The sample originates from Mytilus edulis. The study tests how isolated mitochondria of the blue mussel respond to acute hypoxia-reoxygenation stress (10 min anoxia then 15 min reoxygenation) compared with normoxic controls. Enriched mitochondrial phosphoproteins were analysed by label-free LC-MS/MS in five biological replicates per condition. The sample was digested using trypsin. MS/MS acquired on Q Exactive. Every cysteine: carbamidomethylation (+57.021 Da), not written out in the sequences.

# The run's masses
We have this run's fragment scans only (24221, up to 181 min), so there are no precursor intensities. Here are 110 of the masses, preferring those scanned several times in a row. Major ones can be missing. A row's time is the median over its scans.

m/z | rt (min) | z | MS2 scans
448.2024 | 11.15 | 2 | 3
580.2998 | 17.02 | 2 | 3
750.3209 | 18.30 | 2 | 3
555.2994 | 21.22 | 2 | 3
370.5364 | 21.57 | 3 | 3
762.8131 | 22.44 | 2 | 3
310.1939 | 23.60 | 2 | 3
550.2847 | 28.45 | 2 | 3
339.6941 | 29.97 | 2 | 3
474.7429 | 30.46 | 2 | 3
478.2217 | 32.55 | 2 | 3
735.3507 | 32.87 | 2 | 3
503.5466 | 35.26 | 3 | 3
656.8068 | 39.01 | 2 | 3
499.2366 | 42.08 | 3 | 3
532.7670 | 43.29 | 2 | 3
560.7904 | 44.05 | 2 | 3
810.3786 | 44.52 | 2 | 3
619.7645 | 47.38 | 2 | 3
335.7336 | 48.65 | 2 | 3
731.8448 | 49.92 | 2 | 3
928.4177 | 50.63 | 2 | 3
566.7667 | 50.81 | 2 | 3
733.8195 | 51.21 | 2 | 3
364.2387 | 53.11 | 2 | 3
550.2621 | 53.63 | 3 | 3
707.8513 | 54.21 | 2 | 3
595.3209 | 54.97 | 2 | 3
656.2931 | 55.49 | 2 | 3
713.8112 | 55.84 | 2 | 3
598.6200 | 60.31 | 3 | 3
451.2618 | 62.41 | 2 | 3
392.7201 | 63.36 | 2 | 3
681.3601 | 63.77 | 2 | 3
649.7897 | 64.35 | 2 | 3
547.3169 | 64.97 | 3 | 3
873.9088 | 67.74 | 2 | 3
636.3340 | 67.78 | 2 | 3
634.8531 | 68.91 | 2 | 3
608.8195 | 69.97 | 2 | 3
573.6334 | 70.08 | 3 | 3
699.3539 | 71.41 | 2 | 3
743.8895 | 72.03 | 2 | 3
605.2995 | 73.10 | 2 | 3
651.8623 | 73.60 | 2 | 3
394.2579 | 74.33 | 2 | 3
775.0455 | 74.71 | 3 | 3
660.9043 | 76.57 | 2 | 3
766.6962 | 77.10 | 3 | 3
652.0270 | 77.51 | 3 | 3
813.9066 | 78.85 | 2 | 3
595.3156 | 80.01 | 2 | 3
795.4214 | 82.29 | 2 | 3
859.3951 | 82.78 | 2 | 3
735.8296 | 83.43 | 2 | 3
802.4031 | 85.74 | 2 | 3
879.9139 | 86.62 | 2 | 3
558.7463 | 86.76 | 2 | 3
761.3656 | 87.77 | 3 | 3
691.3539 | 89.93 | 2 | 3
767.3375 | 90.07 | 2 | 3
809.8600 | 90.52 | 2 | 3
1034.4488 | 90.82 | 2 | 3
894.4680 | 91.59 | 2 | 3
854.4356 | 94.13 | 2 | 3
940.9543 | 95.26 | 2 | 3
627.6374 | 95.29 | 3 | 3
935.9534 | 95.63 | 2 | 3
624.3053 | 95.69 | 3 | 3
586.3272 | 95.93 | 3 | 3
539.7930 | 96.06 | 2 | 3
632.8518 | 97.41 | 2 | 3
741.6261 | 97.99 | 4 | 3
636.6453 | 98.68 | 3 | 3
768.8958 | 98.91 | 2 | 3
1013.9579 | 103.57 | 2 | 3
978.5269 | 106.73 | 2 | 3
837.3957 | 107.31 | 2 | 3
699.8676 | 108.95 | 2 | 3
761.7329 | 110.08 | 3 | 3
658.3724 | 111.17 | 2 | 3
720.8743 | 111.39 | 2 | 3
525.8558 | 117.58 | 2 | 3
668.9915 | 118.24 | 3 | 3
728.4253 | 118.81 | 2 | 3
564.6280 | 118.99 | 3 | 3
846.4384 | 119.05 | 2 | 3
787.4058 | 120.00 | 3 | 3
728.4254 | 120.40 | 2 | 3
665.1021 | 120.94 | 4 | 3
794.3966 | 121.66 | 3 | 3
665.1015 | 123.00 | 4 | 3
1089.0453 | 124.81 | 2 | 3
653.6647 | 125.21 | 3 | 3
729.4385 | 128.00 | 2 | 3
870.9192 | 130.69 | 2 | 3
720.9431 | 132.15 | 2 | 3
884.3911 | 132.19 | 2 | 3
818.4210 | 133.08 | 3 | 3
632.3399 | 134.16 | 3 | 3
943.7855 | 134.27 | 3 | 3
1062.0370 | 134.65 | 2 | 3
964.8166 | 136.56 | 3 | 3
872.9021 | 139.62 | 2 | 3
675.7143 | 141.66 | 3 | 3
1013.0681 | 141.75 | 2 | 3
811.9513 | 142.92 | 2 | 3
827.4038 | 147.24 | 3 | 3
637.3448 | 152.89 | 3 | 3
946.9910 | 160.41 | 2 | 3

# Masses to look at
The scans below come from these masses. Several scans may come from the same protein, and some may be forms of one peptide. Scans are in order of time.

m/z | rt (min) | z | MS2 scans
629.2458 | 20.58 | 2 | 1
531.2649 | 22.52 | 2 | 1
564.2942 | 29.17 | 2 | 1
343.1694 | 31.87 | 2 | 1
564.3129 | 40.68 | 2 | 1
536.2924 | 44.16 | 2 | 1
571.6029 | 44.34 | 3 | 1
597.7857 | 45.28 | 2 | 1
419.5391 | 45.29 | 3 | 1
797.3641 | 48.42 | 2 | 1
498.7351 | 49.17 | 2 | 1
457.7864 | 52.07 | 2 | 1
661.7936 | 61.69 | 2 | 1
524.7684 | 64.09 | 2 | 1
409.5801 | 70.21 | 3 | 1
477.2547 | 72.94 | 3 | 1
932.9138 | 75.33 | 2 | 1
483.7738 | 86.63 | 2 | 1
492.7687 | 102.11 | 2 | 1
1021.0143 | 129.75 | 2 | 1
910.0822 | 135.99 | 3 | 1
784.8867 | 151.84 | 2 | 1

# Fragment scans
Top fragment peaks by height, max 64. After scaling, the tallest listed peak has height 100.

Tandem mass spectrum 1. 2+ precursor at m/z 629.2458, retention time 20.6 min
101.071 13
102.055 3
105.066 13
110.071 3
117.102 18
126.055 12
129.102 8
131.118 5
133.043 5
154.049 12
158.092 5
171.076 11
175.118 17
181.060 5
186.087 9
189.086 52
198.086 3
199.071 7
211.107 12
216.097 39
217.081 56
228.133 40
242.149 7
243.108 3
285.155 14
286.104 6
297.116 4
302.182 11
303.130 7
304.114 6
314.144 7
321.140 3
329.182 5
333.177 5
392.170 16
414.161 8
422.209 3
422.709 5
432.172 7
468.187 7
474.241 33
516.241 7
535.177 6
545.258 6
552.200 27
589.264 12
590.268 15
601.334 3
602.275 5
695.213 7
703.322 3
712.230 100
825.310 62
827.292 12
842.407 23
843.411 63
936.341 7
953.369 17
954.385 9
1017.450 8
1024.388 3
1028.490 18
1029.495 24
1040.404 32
What each peak is: -
Rank 1: unknown

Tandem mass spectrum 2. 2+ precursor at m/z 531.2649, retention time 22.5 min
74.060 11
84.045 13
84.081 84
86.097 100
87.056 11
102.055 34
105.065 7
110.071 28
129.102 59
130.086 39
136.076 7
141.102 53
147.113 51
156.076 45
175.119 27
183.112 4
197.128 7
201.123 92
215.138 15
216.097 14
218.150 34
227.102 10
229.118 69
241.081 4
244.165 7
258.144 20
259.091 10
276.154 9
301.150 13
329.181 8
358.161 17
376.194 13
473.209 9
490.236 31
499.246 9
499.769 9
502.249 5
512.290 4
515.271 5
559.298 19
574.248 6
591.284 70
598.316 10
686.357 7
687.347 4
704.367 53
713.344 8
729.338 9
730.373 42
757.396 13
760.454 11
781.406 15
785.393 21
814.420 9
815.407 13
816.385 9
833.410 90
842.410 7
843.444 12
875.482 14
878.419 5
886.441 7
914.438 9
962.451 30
What each peak is: 74.060 is immonium T; 84.045 is immonium E-H2O; 86.097 is immonium L/I; 87.056 is immonium N; 102.055 is immonium E; 175.119 is y(1); 197.128 is int. LT-H2O; 201.123 is a(2); 215.138 is int. LT; 216.097 is int. TN; 229.118 is b(2); 241.081 is int. EE-H2O; 259.091 is int. EE; 329.181 is int. LTN; 358.161 is b(3); 376.194 is y(3); 473.209 is y(4)-NH3; 490.236 is y(4); 591.284 is y(5); 686.357 is y(6)-H2O; 687.347 is y(6)-NH3; 704.367 is y(6); 815.407 is y(7)-H2O; 816.385 is y(7)-NH3; 833.410 is y(7); 962.451 is y(8)
Rank 1: VEELTNSNR 0.99
Source protein: Leucine-rich repeat flightless-interacting protein 2 (MEDL_53540, A0A8S3U5X9)

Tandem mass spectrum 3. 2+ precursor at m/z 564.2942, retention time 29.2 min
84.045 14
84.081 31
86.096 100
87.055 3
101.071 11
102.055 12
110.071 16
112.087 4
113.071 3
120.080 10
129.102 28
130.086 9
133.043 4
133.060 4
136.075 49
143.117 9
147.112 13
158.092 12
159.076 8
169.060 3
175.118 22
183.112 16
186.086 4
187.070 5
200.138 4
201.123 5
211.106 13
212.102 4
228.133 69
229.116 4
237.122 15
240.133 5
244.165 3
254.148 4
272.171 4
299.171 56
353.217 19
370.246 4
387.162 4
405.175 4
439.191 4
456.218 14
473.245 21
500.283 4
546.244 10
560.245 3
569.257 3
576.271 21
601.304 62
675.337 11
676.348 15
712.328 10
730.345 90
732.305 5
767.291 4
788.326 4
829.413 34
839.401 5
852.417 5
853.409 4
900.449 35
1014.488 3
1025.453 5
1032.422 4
What each peak is: 84.045 is immonium E-H2O; 86.096 is immonium L/I; 87.055 is immonium N; 102.055 is immonium E; 112.087 is immonium R-NH3; 158.092 is y(1)-NH3; 159.076 is int. EG-CO; 169.060 is int. EG-H2O; 175.118 is y(1); 186.086 is int. NA; 187.070 is int. EG; 200.138 is a(2); 201.123 is int. VE-CO; 211.106 is b(2)-NH3; 212.102 is int. PN; 228.133 is b(2); 229.116 is int. VE; 299.171 is b(3); 456.218 is y(4)-NH3; 473.245 is y(4); 601.304 is y(6); 712.328 is y(7)-H2O; 730.345 is y(7); 829.413 is y(8); 900.449 is y(9); 1014.488 is y(10)
Rank 1: LNAVEGAPNSR 0.99
Source protein: Mitochondrial fission factor (MEDL_50433, A0A8S3U2X7)

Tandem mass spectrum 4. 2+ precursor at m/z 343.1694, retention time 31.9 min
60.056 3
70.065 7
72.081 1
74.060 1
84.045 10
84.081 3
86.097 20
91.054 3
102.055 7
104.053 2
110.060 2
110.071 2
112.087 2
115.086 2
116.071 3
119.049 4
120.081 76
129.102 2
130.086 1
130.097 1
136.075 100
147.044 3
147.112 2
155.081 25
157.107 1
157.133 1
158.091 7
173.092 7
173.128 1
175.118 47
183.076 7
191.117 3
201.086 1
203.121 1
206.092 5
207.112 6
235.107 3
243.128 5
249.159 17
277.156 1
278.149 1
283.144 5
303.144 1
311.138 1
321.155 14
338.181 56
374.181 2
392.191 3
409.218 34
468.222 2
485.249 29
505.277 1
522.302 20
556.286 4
What each peak is: -
Rank 1: not identified

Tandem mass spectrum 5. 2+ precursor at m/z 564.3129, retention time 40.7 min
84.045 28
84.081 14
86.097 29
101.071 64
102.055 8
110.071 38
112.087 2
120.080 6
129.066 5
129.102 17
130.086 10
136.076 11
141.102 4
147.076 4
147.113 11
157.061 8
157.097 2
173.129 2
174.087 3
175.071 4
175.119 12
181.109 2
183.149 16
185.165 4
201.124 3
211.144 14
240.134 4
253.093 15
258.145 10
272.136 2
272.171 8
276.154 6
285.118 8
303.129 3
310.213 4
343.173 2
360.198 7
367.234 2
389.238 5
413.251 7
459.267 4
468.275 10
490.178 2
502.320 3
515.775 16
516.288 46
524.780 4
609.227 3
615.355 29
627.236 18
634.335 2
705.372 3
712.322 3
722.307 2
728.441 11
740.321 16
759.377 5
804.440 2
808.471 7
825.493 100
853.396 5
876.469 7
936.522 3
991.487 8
What each peak is: 84.045 is immonium Q-NH3; 86.097 is immonium L/I; 101.071 is immonium Q; 112.087 is immonium R-NH3; 129.102 is int. VG-CO; 147.076 is a(2); 157.061 is b(2)-H2O; 157.097 is int. VG; 175.071 is b(2); 175.119 is y(1); 183.149 is int. PL-CO; 211.144 is int. PL; 272.136 is y(2)-NH3; 285.118 is b(3)-H2O; 303.129 is b(3); 310.213 is int. PLV; 343.173 is y(3)-NH3; 360.198 is y(3); 367.234 is int. PLVG; 413.251 is y(8)++; 459.267 is y(4); 516.288 is y(5); 615.355 is y(6); 728.441 is y(7); 808.471 is y(8)-NH3; 825.493 is y(8); 936.522 is y(9)-NH3
Rank 1: SSQPLVGVANR 0.99
Source protein: MTMR1_2 (MEDL_9081, A0A8S3QFX8)

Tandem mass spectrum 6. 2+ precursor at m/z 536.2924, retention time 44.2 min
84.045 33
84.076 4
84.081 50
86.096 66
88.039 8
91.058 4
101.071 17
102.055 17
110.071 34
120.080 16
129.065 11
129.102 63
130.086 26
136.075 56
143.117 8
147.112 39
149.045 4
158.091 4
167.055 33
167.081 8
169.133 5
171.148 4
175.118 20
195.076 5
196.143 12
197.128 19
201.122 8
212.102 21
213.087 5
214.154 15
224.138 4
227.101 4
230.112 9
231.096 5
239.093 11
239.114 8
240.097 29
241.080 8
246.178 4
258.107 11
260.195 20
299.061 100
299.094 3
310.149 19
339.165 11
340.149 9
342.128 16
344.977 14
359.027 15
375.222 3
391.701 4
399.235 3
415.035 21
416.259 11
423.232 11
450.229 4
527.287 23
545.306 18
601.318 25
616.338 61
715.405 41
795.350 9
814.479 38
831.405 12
What each peak is: 84.045 is immonium E-H2O; 86.096 is immonium L/I; 101.071 is a(1); 102.055 is immonium E; 158.091 is y(1)-NH3; 175.118 is y(1); 230.112 is a(2); 240.097 is b(2)-H2O; 241.080 is b(2)-NH3; 258.107 is b(2); 339.165 is b(3)-H2O; 340.149 is b(3)-NH3; 399.235 is y(3)-NH3; 416.259 is y(3); 527.287 is b(5); 545.306 is y(4); 616.338 is y(5); 715.405 is y(6); 814.479 is y(7)
Rank 1: QEVVAEQLR 0.99
Source protein: HECT-type E3 ubiquitin transferase (MEDL_43243, A0A8S3TA28)

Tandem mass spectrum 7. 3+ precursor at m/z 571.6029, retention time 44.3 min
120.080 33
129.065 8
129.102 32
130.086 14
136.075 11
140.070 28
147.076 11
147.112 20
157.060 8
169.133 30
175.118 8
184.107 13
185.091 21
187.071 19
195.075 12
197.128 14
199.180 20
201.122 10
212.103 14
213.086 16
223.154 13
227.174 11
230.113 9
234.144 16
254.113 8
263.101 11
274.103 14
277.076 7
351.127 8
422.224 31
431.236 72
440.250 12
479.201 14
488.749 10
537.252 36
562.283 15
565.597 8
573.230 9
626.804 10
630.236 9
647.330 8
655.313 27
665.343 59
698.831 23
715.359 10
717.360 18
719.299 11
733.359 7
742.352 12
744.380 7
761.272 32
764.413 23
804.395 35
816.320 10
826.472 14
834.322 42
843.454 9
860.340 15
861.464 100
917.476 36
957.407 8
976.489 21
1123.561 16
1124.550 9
What each peak is: 120.080 is immonium F; 129.102 is y(1)-H2O; 130.086 is y(1)-NH3; 147.112 is y(1); 169.133 is int. PV-CO; 187.071 is int. GE; 197.128 is int. PV; 212.103 is b(2)-H2O; 213.086 is b(2)-NH3; 230.113 is b(2); 234.144 is y(2); 263.101 is int. FD; 274.103 is int. SGE; 422.224 is y(4); 431.236 is y(8)++; 440.250 is int. DPVK; 488.749 is y(9)++; 537.252 is y(5); 562.283 is y(10)++; 565.597 is precursor-H2O+++; 626.804 is y(11)++; 647.330 is y(6)-H2O; 655.313 is y(12)++; 665.343 is y(6); 698.831 is y(13)++; 719.299 is b(7)-H2O; 742.352 is y(14)++; 764.413 is y(7); 834.322 is b(8)-H2O; 843.454 is y(8)-H2O; 861.464 is y(8); 976.489 is y(9); 1123.561 is y(10)
Rank 1: QTSSGEFDPVKDSTSK 0.99
Source protein: Uncharacterized protein (MEDL_40731, A0A8S3T1X5)

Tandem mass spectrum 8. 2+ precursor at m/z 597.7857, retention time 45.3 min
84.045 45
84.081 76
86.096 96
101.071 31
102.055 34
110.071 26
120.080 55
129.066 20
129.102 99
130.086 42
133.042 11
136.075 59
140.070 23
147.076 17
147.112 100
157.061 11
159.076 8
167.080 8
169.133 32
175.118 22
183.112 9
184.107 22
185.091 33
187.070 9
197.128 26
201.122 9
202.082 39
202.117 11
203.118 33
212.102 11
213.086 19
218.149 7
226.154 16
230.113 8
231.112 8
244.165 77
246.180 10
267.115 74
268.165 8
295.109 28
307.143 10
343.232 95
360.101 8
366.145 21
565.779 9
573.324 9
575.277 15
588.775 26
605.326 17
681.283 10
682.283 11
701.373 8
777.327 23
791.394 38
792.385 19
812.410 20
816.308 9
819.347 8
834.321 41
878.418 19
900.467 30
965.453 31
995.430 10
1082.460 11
Against scan 7, the neutral mass is about 518.23 Da lighter. The peaks in common include scan 7's b(2) and y(1). Moved by the same mass: that scan's y(7) to 246.180 (y(2) here), y(8) to 343.232 (y(3) here), y(10) to 605.326 (y(5) here).
What each peak is: 84.045 is immonium E-H2O; 84.081 is immonium K-NH3; 101.071 is a(1); 102.055 is immonium E; 120.080 is immonium F; 129.102 is y(1)-H2O; 130.086 is y(1)-NH3; 147.112 is y(1); 202.117 is a(2); 212.102 is b(2)-H2O; 213.086 is b(2)-NH3; 230.113 is b(2); 246.180 is y(2); 343.232 is y(3); 588.775 is precursor-H2O++; 605.326 is y(5); 791.394 is y(7); 834.321 is b(8)-H2O; 878.418 is y(8); 965.453 is y(9)
Rank 1: QTSSGEFDPVK 0.99
Source protein: Uncharacterized protein (MEDL_40731, A0A8S3T1X5)

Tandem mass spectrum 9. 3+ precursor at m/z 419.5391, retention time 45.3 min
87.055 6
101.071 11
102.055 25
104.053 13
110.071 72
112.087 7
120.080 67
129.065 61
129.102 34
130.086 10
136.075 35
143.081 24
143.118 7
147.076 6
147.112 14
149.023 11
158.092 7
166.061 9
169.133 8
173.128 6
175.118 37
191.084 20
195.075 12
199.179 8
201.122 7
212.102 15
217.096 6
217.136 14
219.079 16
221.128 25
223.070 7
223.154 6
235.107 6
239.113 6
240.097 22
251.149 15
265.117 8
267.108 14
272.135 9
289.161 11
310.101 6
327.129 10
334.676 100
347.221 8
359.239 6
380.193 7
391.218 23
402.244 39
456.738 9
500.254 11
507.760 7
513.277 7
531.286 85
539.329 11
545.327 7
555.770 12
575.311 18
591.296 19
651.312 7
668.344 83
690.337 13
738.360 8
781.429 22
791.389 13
What each peak is: 87.055 is immonium N; 101.071 is immonium Q; 102.055 is a(1); 104.053 is immonium M; 110.071 is immonium H; 112.087 is immonium R-NH3; 158.092 is y(1)-NH3; 175.118 is y(1); 191.084 is int. SM-CO; 219.079 is int. SM; 223.154 is int. IH-CO; 239.113 is int. HE-CO; 240.097 is b(2)-H2O; 251.149 is int. IH; 267.108 is int. HE; 272.135 is y(2)-NH3; 289.161 is y(2); 327.129 is b(3)-H2O; 334.676 is y(5)++; 380.193 is int. IHE; 391.218 is y(6)++; 402.244 is y(3); 456.738 is y(7)++; 500.254 is y(8)++; 513.277 is y(4)-H2O; 531.286 is y(4); 555.770 is y(9)-NH3++; 651.312 is y(5)-NH3; 668.344 is y(5); 781.429 is y(6)
Rank 1: EQSMIHELNR 0.99
Source protein: SEC61A (MEDL_19466, A0A8S3R770)

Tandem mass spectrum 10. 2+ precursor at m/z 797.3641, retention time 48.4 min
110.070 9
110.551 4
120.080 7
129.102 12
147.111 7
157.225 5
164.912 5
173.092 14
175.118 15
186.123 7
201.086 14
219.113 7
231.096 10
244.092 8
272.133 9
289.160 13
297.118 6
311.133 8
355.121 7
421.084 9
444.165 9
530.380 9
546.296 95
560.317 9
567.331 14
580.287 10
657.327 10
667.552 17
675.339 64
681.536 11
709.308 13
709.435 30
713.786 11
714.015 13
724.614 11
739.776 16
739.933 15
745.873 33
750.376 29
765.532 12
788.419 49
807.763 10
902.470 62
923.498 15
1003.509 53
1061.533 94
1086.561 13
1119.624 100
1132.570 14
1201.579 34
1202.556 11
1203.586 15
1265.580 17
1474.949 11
What each peak is: 173.092 is a(2); 175.118 is y(1); 201.086 is b(2); 272.133 is y(2)-NH3; 289.160 is y(2); 311.133 is b(3)-H2O; 444.165 is b(4); 546.296 is y(5); 657.327 is y(6)-H2O; 675.339 is y(6); 788.419 is y(7); 902.470 is y(8); 1003.509 is y(9); 1201.579 is y(11)-CH4SO; 1265.580 is y(11)
Rank 1: AEQDM[Oxidation]TNLEGTVNR 0.99
Source protein: Leucine-rich repeat flightless-interacting protein 2 (MEDL_53540, A0A8S3U5X9)

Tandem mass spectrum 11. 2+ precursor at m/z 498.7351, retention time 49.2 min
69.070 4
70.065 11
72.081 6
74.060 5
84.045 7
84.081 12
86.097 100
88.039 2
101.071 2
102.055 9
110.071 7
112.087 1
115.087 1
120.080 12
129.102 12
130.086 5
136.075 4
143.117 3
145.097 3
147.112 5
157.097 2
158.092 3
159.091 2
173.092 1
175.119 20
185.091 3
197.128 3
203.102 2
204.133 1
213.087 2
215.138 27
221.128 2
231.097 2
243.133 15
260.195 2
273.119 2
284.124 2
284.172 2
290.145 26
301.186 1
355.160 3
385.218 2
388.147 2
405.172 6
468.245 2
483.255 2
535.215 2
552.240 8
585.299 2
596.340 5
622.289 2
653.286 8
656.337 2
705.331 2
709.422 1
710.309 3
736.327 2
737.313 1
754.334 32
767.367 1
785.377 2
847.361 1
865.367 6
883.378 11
What each peak is: 74.060 is immonium T; 84.045 is immonium E-H2O; 86.097 is immonium L/I; 88.039 is immonium D; 102.055 is immonium E; 112.087 is immonium R-NH3; 120.080 is immonium F; 158.092 is y(1)-NH3; 175.119 is y(1); 185.091 is int. TT-H2O; 203.102 is int. TT; 213.087 is int. ET-H2O; 215.138 is a(2); 231.097 is int. ET; 243.133 is b(2); 273.119 is y(2)-NH3; 290.145 is y(2); 388.147 is y(3)-NH3; 405.172 is y(3); 535.215 is y(4)-NH3; 552.240 is y(4); 653.286 is y(5); 736.327 is y(6)-H2O; 737.313 is y(6)-NH3; 754.334 is y(6); 865.367 is y(7)-H2O; 883.378 is y(7)
Rank 1: IETTFDDR 0.99
Source protein: Uncharacterized protein (MEDL_53977, A0A8S3UH89)
Another precursor seems to contribute: KPGEAIIEAAETHK, charge 3, m/z 498.60; its peaks: 147.112 is y(1); 284.172 is y(2); 385.218 is y(3); 483.255 is b(5); 585.299 is y(5); 596.340 is b(6); 656.337 is y(6); 709.422 is b(7); 785.377 is y(7)

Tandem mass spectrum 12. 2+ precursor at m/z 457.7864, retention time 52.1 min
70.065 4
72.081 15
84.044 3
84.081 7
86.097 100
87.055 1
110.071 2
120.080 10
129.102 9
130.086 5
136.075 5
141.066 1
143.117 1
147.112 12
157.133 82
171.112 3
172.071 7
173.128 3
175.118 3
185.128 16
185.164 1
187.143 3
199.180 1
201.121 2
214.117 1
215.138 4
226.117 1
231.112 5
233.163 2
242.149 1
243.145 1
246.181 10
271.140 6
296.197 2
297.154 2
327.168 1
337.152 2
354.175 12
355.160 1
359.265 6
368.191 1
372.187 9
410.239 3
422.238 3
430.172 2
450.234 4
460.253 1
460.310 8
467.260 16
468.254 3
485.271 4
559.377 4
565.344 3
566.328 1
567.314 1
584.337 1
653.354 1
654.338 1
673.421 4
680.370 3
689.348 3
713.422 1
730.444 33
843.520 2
What each peak is: 72.081 is immonium V; 84.081 is immonium K-NH3; 86.097 is immonium L/I; 87.055 is immonium N; 129.102 is y(1)-H2O; 130.086 is y(1)-NH3; 143.117 is int. LG-CO; 147.112 is y(1); 157.133 is a(2); 171.112 is int. LG; 172.071 is int. GN; 173.128 is int. VT-CO; 185.128 is b(2); 187.143 is int. TI-CO; 201.121 is int. VT; 214.117 is int. NV; 215.138 is int. TI; 242.149 is b(3); 246.181 is y(2); 271.140 is int. GNV; 359.265 is y(3); 372.187 is int. GNVT; 460.310 is y(4); 559.377 is y(5); 673.421 is y(6); 713.422 is y(7)-NH3; 730.444 is y(7); 843.520 is y(8)
Rank 1: ALGNVTIVK 0.99
Source protein: ATP-dependent (S)-NAD(P)H-hydrate dehydratase (MEDL_22262, A0A8S3RT37)

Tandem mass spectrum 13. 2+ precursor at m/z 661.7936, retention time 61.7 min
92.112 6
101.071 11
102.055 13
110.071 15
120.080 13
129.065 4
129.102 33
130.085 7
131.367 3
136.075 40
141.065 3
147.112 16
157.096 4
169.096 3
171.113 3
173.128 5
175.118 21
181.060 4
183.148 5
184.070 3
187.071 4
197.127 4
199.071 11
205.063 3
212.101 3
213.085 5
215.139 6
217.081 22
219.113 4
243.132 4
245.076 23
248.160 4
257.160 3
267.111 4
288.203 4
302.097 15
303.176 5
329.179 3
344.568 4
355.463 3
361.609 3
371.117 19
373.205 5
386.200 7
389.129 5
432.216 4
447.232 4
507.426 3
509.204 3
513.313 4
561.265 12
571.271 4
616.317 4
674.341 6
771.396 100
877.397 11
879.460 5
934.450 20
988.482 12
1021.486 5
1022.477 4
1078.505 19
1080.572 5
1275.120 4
What each peak is: 101.071 is immonium Q; 102.055 is immonium E; 136.075 is immonium Y; 175.118 is y(1); 187.071 is int. EG; 215.139 is int. LE-CO; 217.081 is a(2); 243.132 is int. LE; 245.076 is b(2); 302.097 is b(3); 303.176 is y(2); 371.117 is b(4)-H2O; 386.200 is y(6)++; 389.129 is b(4); 432.216 is y(3); 561.265 is y(4); 674.341 is y(5); 771.396 is y(6); 934.450 is y(7); 1021.486 is y(8); 1078.505 is y(9)
Rank 1: DEGSYPLEEQR 0.99
Source protein: Syndecan (MEDL_66476, A0A8S3VA31)

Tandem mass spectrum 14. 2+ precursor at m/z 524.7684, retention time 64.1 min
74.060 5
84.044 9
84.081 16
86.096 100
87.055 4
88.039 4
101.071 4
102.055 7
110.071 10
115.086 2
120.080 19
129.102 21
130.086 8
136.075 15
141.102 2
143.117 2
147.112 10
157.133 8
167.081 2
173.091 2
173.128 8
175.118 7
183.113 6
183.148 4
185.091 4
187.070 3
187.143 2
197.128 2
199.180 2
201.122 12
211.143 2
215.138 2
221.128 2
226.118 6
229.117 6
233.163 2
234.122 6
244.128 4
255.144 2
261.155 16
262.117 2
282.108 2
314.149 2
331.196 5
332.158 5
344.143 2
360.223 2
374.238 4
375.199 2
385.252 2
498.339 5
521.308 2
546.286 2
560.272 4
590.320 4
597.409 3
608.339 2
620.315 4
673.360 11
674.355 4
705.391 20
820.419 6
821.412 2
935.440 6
What each peak is: 84.081 is immonium K-NH3; 86.096 is immonium L/I; 87.055 is immonium N; 88.039 is immonium D; 120.080 is immonium F; 129.102 is y(1)-H2O; 130.086 is y(1)-NH3; 147.112 is y(1); 167.081 is int. PS-H2O; 185.091 is int. PS; 201.122 is a(2); 229.117 is b(2); 244.128 is y(2)-NH3; 261.155 is y(2); 314.149 is int. PSF-H2O; 332.158 is int. PSF; 344.143 is b(3); 374.238 is y(3); 375.199 is int. FIN; 521.308 is y(4); 608.339 is y(5); 705.391 is y(6); 820.419 is y(7); 935.440 is y(8)
Rank 1: IDDPSFINK 0.99
Source protein: POR (MEDL_17426, A0A8S3RCN0)

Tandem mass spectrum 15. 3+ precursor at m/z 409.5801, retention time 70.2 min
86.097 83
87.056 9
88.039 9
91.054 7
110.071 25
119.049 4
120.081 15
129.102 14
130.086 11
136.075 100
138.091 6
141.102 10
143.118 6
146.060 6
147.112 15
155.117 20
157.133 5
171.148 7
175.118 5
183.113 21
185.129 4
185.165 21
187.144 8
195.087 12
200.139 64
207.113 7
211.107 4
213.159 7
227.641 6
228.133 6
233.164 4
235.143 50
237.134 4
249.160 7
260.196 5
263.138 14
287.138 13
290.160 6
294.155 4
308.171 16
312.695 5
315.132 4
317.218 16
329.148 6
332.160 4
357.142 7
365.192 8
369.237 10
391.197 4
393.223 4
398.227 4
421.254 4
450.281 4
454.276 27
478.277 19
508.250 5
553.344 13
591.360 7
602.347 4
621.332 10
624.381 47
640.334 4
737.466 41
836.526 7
What each peak is: 86.097 is immonium L/I; 120.081 is immonium F; 175.118 is y(1); 185.165 is a(2); 213.159 is b(2); 237.134 is y(4)-NH3++; 624.381 is b(7); 737.466 is b(8)
Rank 1: VLAGSPVLAFPR 0.40; alternatively VYQLTFTLLK as its M+1 isotope 0.05; alternatively other 0.55
The evidence is split between these peptides.
Source protein: Peptidase A2 domain-containing protein (MEDL_24607, A0A8S3RPR2), if the peptide is right

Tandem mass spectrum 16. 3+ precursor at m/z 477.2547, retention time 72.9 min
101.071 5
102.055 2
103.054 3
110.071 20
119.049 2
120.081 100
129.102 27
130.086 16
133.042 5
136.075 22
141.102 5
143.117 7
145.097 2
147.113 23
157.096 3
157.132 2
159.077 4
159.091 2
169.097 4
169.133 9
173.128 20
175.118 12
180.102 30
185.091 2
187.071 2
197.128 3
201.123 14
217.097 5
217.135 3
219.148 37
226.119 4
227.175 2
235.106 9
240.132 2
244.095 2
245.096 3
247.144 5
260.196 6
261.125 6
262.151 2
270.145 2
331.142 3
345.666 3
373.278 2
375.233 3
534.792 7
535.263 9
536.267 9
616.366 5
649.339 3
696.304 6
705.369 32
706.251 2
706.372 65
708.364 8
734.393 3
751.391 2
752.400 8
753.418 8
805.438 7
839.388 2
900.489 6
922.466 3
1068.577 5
What each peak is: 101.071 is immonium Q; 110.071 is immonium H; 120.081 is immonium F; 129.102 is y(1)-H2O; 130.086 is y(1)-NH3; 147.113 is y(1); 197.128 is b(2)-CH4SO; 260.196 is y(2); 261.125 is b(2); 270.145 is int. TPA; 373.278 is y(3); 534.792 is y(9)++; 616.366 is y(5); 696.304 is int. PAFHQD; 753.418 is y(6); 900.489 is y(7); 1068.577 is y(9)
Rank 1: LM[Oxidation]TPAFHQDILK 0.99
Source protein: CYP4B1 (MEDL_14075, A0A8S3QRQ8)

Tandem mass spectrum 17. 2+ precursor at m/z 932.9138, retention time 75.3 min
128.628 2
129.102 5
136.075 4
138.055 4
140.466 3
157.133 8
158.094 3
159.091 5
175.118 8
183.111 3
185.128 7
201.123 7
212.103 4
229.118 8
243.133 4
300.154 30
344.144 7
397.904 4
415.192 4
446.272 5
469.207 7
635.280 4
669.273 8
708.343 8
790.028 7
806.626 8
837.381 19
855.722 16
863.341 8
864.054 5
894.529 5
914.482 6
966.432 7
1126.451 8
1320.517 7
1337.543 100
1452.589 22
What each peak is: 136.075 is immonium Y; 157.133 is a(2); 158.094 is y(1)-NH3; 175.118 is y(1); 185.128 is b(2); 201.123 is int. LD-CO; 212.103 is int. PN; 229.118 is int. LD; 300.154 is b(3); 344.144 is int. DLD; 669.273 is y(11)++; 708.343 is y(6); 837.381 is y(7); 966.432 is y(8); 1126.451 is y(9); 1320.517 is y(11)-NH3; 1337.543 is y(11); 1452.589 is y(12)
Rank 1: ALDLDPNCEEANQGYR 0.99
Source protein: Stress-induced-phosphoprotein 1 (MEDL_42890, A0A8S3T947)

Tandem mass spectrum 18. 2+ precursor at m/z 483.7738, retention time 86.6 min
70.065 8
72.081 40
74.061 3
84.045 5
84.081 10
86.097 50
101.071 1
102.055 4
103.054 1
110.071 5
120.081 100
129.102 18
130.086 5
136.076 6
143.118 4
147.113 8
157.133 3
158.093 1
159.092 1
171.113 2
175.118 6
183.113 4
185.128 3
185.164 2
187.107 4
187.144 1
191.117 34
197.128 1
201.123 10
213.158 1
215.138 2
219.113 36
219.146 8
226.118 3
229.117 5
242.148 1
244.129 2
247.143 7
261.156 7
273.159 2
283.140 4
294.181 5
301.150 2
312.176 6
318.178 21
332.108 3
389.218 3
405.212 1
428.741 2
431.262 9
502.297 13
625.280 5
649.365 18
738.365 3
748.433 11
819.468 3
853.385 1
What each peak is: 72.081 is immonium V; 84.081 is immonium K-NH3; 86.097 is immonium L/I; 120.081 is immonium F; 129.102 is y(1)-H2O; 130.086 is y(1)-NH3; 143.118 is int. AV-CO; 147.113 is y(1); 157.133 is int. AL-CO; 171.113 is int. AV; 185.128 is int. AL; 191.117 is a(2); 219.113 is b(2); 219.146 is int. VF-CO; 242.148 is int. ALG; 244.129 is y(2)-NH3; 247.143 is int. VF; 261.156 is y(2); 301.150 is y(3)-NH3; 318.178 is b(3); 389.218 is int. AVFA; 431.262 is y(4); 502.297 is y(5); 649.365 is b(6); 748.433 is y(7); 819.468 is y(8)
Rank 1: FAVFALGNK 0.99
Source protein: POR (MEDL_17426, A0A8S3RCN0)

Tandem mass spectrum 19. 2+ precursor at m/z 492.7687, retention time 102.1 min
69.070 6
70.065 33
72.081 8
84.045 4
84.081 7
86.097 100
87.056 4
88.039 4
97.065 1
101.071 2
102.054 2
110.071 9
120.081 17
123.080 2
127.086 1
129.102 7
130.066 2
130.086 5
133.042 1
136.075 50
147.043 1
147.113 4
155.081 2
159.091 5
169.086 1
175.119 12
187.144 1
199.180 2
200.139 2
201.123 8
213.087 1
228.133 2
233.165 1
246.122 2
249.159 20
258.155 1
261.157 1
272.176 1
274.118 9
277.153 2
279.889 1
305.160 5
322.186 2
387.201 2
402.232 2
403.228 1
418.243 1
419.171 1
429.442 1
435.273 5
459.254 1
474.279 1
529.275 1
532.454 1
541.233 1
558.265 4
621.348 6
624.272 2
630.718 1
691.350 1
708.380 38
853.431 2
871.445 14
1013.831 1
What each peak is: 86.097 is immonium L/I; 120.081 is immonium F; 136.075 is immonium Y; 159.091 is immonium W; 175.119 is y(1); 233.165 is int. LF-CO; 246.122 is int. SW-CO; 249.159 is a(2); 261.157 is int. LF; 274.118 is int. SW; 277.153 is b(2); 305.160 is y(2)-NH3; 322.186 is y(2); 387.201 is int. SWL; 418.243 is y(3)-NH3; 435.273 is y(3); 621.348 is y(4); 691.350 is y(5)-NH3; 708.380 is y(5); 853.431 is y(6)-H2O; 871.445 is y(6)
Rank 1: IYSWLFR 0.99
Source protein: Mitochondrial fission factor (MEDL_50433, A0A8S3U2X7)

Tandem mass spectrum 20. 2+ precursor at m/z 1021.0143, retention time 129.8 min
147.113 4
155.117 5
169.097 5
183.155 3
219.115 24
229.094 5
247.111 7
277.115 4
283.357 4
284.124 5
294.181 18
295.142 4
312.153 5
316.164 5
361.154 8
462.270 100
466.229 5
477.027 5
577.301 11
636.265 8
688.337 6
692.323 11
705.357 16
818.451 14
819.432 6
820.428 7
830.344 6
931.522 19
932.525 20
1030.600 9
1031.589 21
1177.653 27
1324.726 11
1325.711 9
What each peak is: 147.113 is y(1); 169.097 is int. PA; 219.115 is a(2); 229.094 is int. NN; 247.111 is b(2); 284.124 is int. DPA; 294.181 is y(2); 295.142 is int. FF; 316.164 is int. PAF; 361.154 is b(3); 462.270 is y(4); 577.301 is y(5); 688.337 is y(6)-NH3; 705.357 is y(6); 818.451 is y(7); 931.522 is y(8); 932.525 is y(8) 13C; 1030.600 is y(9); 1177.653 is y(10); 1324.726 is y(11)
Rank 1: M[Oxidation]VNNNQFFVLLQDPAFK 0.99
Source protein: Uncharacterized protein (MEDL_53977, A0A8S3UH89)

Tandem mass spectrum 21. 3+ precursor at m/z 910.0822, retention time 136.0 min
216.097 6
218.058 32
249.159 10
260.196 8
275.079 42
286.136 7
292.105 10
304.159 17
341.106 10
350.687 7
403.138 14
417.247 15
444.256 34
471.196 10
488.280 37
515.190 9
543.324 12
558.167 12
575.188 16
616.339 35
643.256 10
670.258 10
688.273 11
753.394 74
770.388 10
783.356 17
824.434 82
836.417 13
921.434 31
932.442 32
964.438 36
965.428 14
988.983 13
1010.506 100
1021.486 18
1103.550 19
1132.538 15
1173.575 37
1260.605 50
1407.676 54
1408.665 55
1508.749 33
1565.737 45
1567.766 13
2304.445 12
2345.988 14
What each peak is: 216.097 is int. SGA; 218.058 is b(2); 275.079 is b(3); 304.159 is y(2); 403.138 is b(4); 417.247 is y(3); 488.280 is y(4); 558.167 is b(6)-NH3; 575.188 is b(6); 616.339 is y(5); 670.258 is b(7)-H2O; 688.273 is b(7); 753.394 is y(6); 824.434 is y(7); 932.442 is y(17)-CH4SO++; 964.438 is y(17)++; 1010.506 is y(8); 1173.575 is y(9); 1260.605 is y(10); 1407.676 is y(11); 1565.737 is y(13)
Rank 1: CGGQGDLLSGAM[Oxidation]GTFSYWAHQAIER 0.99
Source protein: ATP-dependent (S)-NAD(P)H-hydrate dehydratase (MEDL_22262, A0A8S3RT37)

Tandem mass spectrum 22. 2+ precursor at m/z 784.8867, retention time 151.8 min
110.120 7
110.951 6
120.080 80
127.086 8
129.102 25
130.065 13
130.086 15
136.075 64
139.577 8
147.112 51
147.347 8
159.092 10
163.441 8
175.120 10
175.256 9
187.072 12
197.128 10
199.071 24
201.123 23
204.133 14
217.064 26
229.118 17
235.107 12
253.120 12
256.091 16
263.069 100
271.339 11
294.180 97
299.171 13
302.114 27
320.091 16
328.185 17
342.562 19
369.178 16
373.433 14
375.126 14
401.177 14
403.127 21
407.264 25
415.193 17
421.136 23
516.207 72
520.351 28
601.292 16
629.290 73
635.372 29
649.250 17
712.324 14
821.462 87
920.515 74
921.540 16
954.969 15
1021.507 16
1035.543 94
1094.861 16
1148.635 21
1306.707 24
What each peak is: 120.080 is immonium F; 129.102 is y(1)-H2O; 130.086 is y(1)-NH3; 147.112 is y(1); 159.092 is immonium W; 199.071 is b(2)-CH4SO; 201.123 is int. LD-CO; 229.118 is int. LD; 256.091 is b(3)-CH4SO; 263.069 is b(2); 294.180 is y(2); 302.114 is int. WD; 320.091 is b(3); 328.185 is int. LDV; 403.127 is b(4)-H2O; 407.264 is y(3); 415.193 is int. WDI; 421.136 is b(4); 516.207 is b(5)-H2O; 520.351 is y(4); 635.372 is y(5); 649.250 is b(6); 821.462 is y(6); 920.515 is y(7); 1035.543 is y(8); 1148.635 is y(9); 1306.707 is y(11)
Rank 1: M[Oxidation]DGTLDVWDIIFK 0.99
Source protein: DNAI2 (MEDL_60548, A0A8S3V3F2)

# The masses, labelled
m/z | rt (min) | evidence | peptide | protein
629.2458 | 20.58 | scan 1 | unlabelled | -
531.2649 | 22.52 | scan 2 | VEELTNSNR | Leucine-rich repeat flightless-interacting protein 2 (A0A8S3U5X9)
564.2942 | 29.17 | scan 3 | LNAVEGAPNSR | Mitochondrial fission factor (A0A8S3U2X7)
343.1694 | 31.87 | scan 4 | unlabelled | -
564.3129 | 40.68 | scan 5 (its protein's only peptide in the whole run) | SSQPLVGVANR | MTMR1_2 (A0A8S3QFX8) (rests on one peptide)
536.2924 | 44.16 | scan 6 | QEVVAEQLR | HECT-type E3 ubiquitin transferase (A0A8S3TA28)
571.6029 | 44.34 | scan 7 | QTSSGEFDPVKDSTSK | Uncharacterized protein (A0A8S3T1X5)
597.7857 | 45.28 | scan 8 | QTSSGEFDPVK | Uncharacterized protein (A0A8S3T1X5)
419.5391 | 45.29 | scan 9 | EQSMIHELNR | SEC61A (A0A8S3R770)
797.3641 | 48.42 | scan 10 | AEQDM[Oxidation]TNLEGTVNR | Leucine-rich repeat flightless-interacting protein 2 (A0A8S3U5X9)
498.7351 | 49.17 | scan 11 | IETTFDDR | Uncharacterized protein (A0A8S3UH89)
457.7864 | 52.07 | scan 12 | ALGNVTIVK | ATP-dependent (S)-NAD(P)H-hydrate dehydratase (A0A8S3RT37)
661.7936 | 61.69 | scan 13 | DEGSYPLEEQR | Syndecan (A0A8S3VA31)
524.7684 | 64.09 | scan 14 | IDDPSFINK | POR (A0A8S3RCN0)
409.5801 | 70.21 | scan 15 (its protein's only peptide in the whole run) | VLAGSPVLAFPR (only a guess) | Peptidase A2 domain-containing protein (A0A8S3RPR2), if the peptide is right (rests on one peptide)
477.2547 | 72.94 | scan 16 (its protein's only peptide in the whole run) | LM[Oxidation]TPAFHQDILK | CYP4B1 (A0A8S3QRQ8) (rests on one peptide)
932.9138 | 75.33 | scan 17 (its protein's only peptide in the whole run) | ALDLDPNCEEANQGYR | Stress-induced-phosphoprotein 1 (A0A8S3T947) (rests on one peptide)
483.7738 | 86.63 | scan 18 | FAVFALGNK | POR (A0A8S3RCN0)
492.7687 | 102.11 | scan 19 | IYSWLFR | Mitochondrial fission factor (A0A8S3U2X7)
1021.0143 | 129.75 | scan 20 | M[Oxidation]VNNNQFFVLLQDPAFK | Uncharacterized protein (A0A8S3UH89)
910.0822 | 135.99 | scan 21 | CGGQGDLLSGAM[Oxidation]GTFSYWAHQAIER | ATP-dependent (S)-NAD(P)H-hydrate dehydratase (A0A8S3RT37)
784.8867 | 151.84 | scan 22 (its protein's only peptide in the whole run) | M[Oxidation]DGTLDVWDIIFK | DNAI2 (A0A8S3V3F2) (rests on one peptide)

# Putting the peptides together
- Scans 2 and 10: 2 peptides of Leucine-rich repeat flightless-interacting protein 2 (MEDL_53540, A0A8S3U5X9). These scans cover residues 311-324 and 364-372 of its 391 residues.
- Scans 3 and 19: 2 peptides of Mitochondrial fission factor (MEDL_50433, A0A8S3U2X7). These scans cover residues 55-65 and 218-224 of its 226 residues.
- Scans 7 and 8: 2 peptides of Uncharacterized protein (MEDL_40731, A0A8S3T1X5). These scans cover residues 168-183 of its 233 residues.
- Scans 11 and 20: 2 peptides of Uncharacterized protein (MEDL_53977, A0A8S3UH89). These scans cover residues 337-344 and 517-533 of its 592 residues.
- Scans 12 and 21: 2 peptides of ATP-dependent (S)-NAD(P)H-hydrate dehydratase (MEDL_22262, A0A8S3RT37). These scans cover residues 224-232 and 257-281 of its 338 residues.
- Scans 14 and 18: 2 peptides of POR (MEDL_17426, A0A8S3RCN0). These scans cover residues 70-78 and 174-182 of its 469 residues.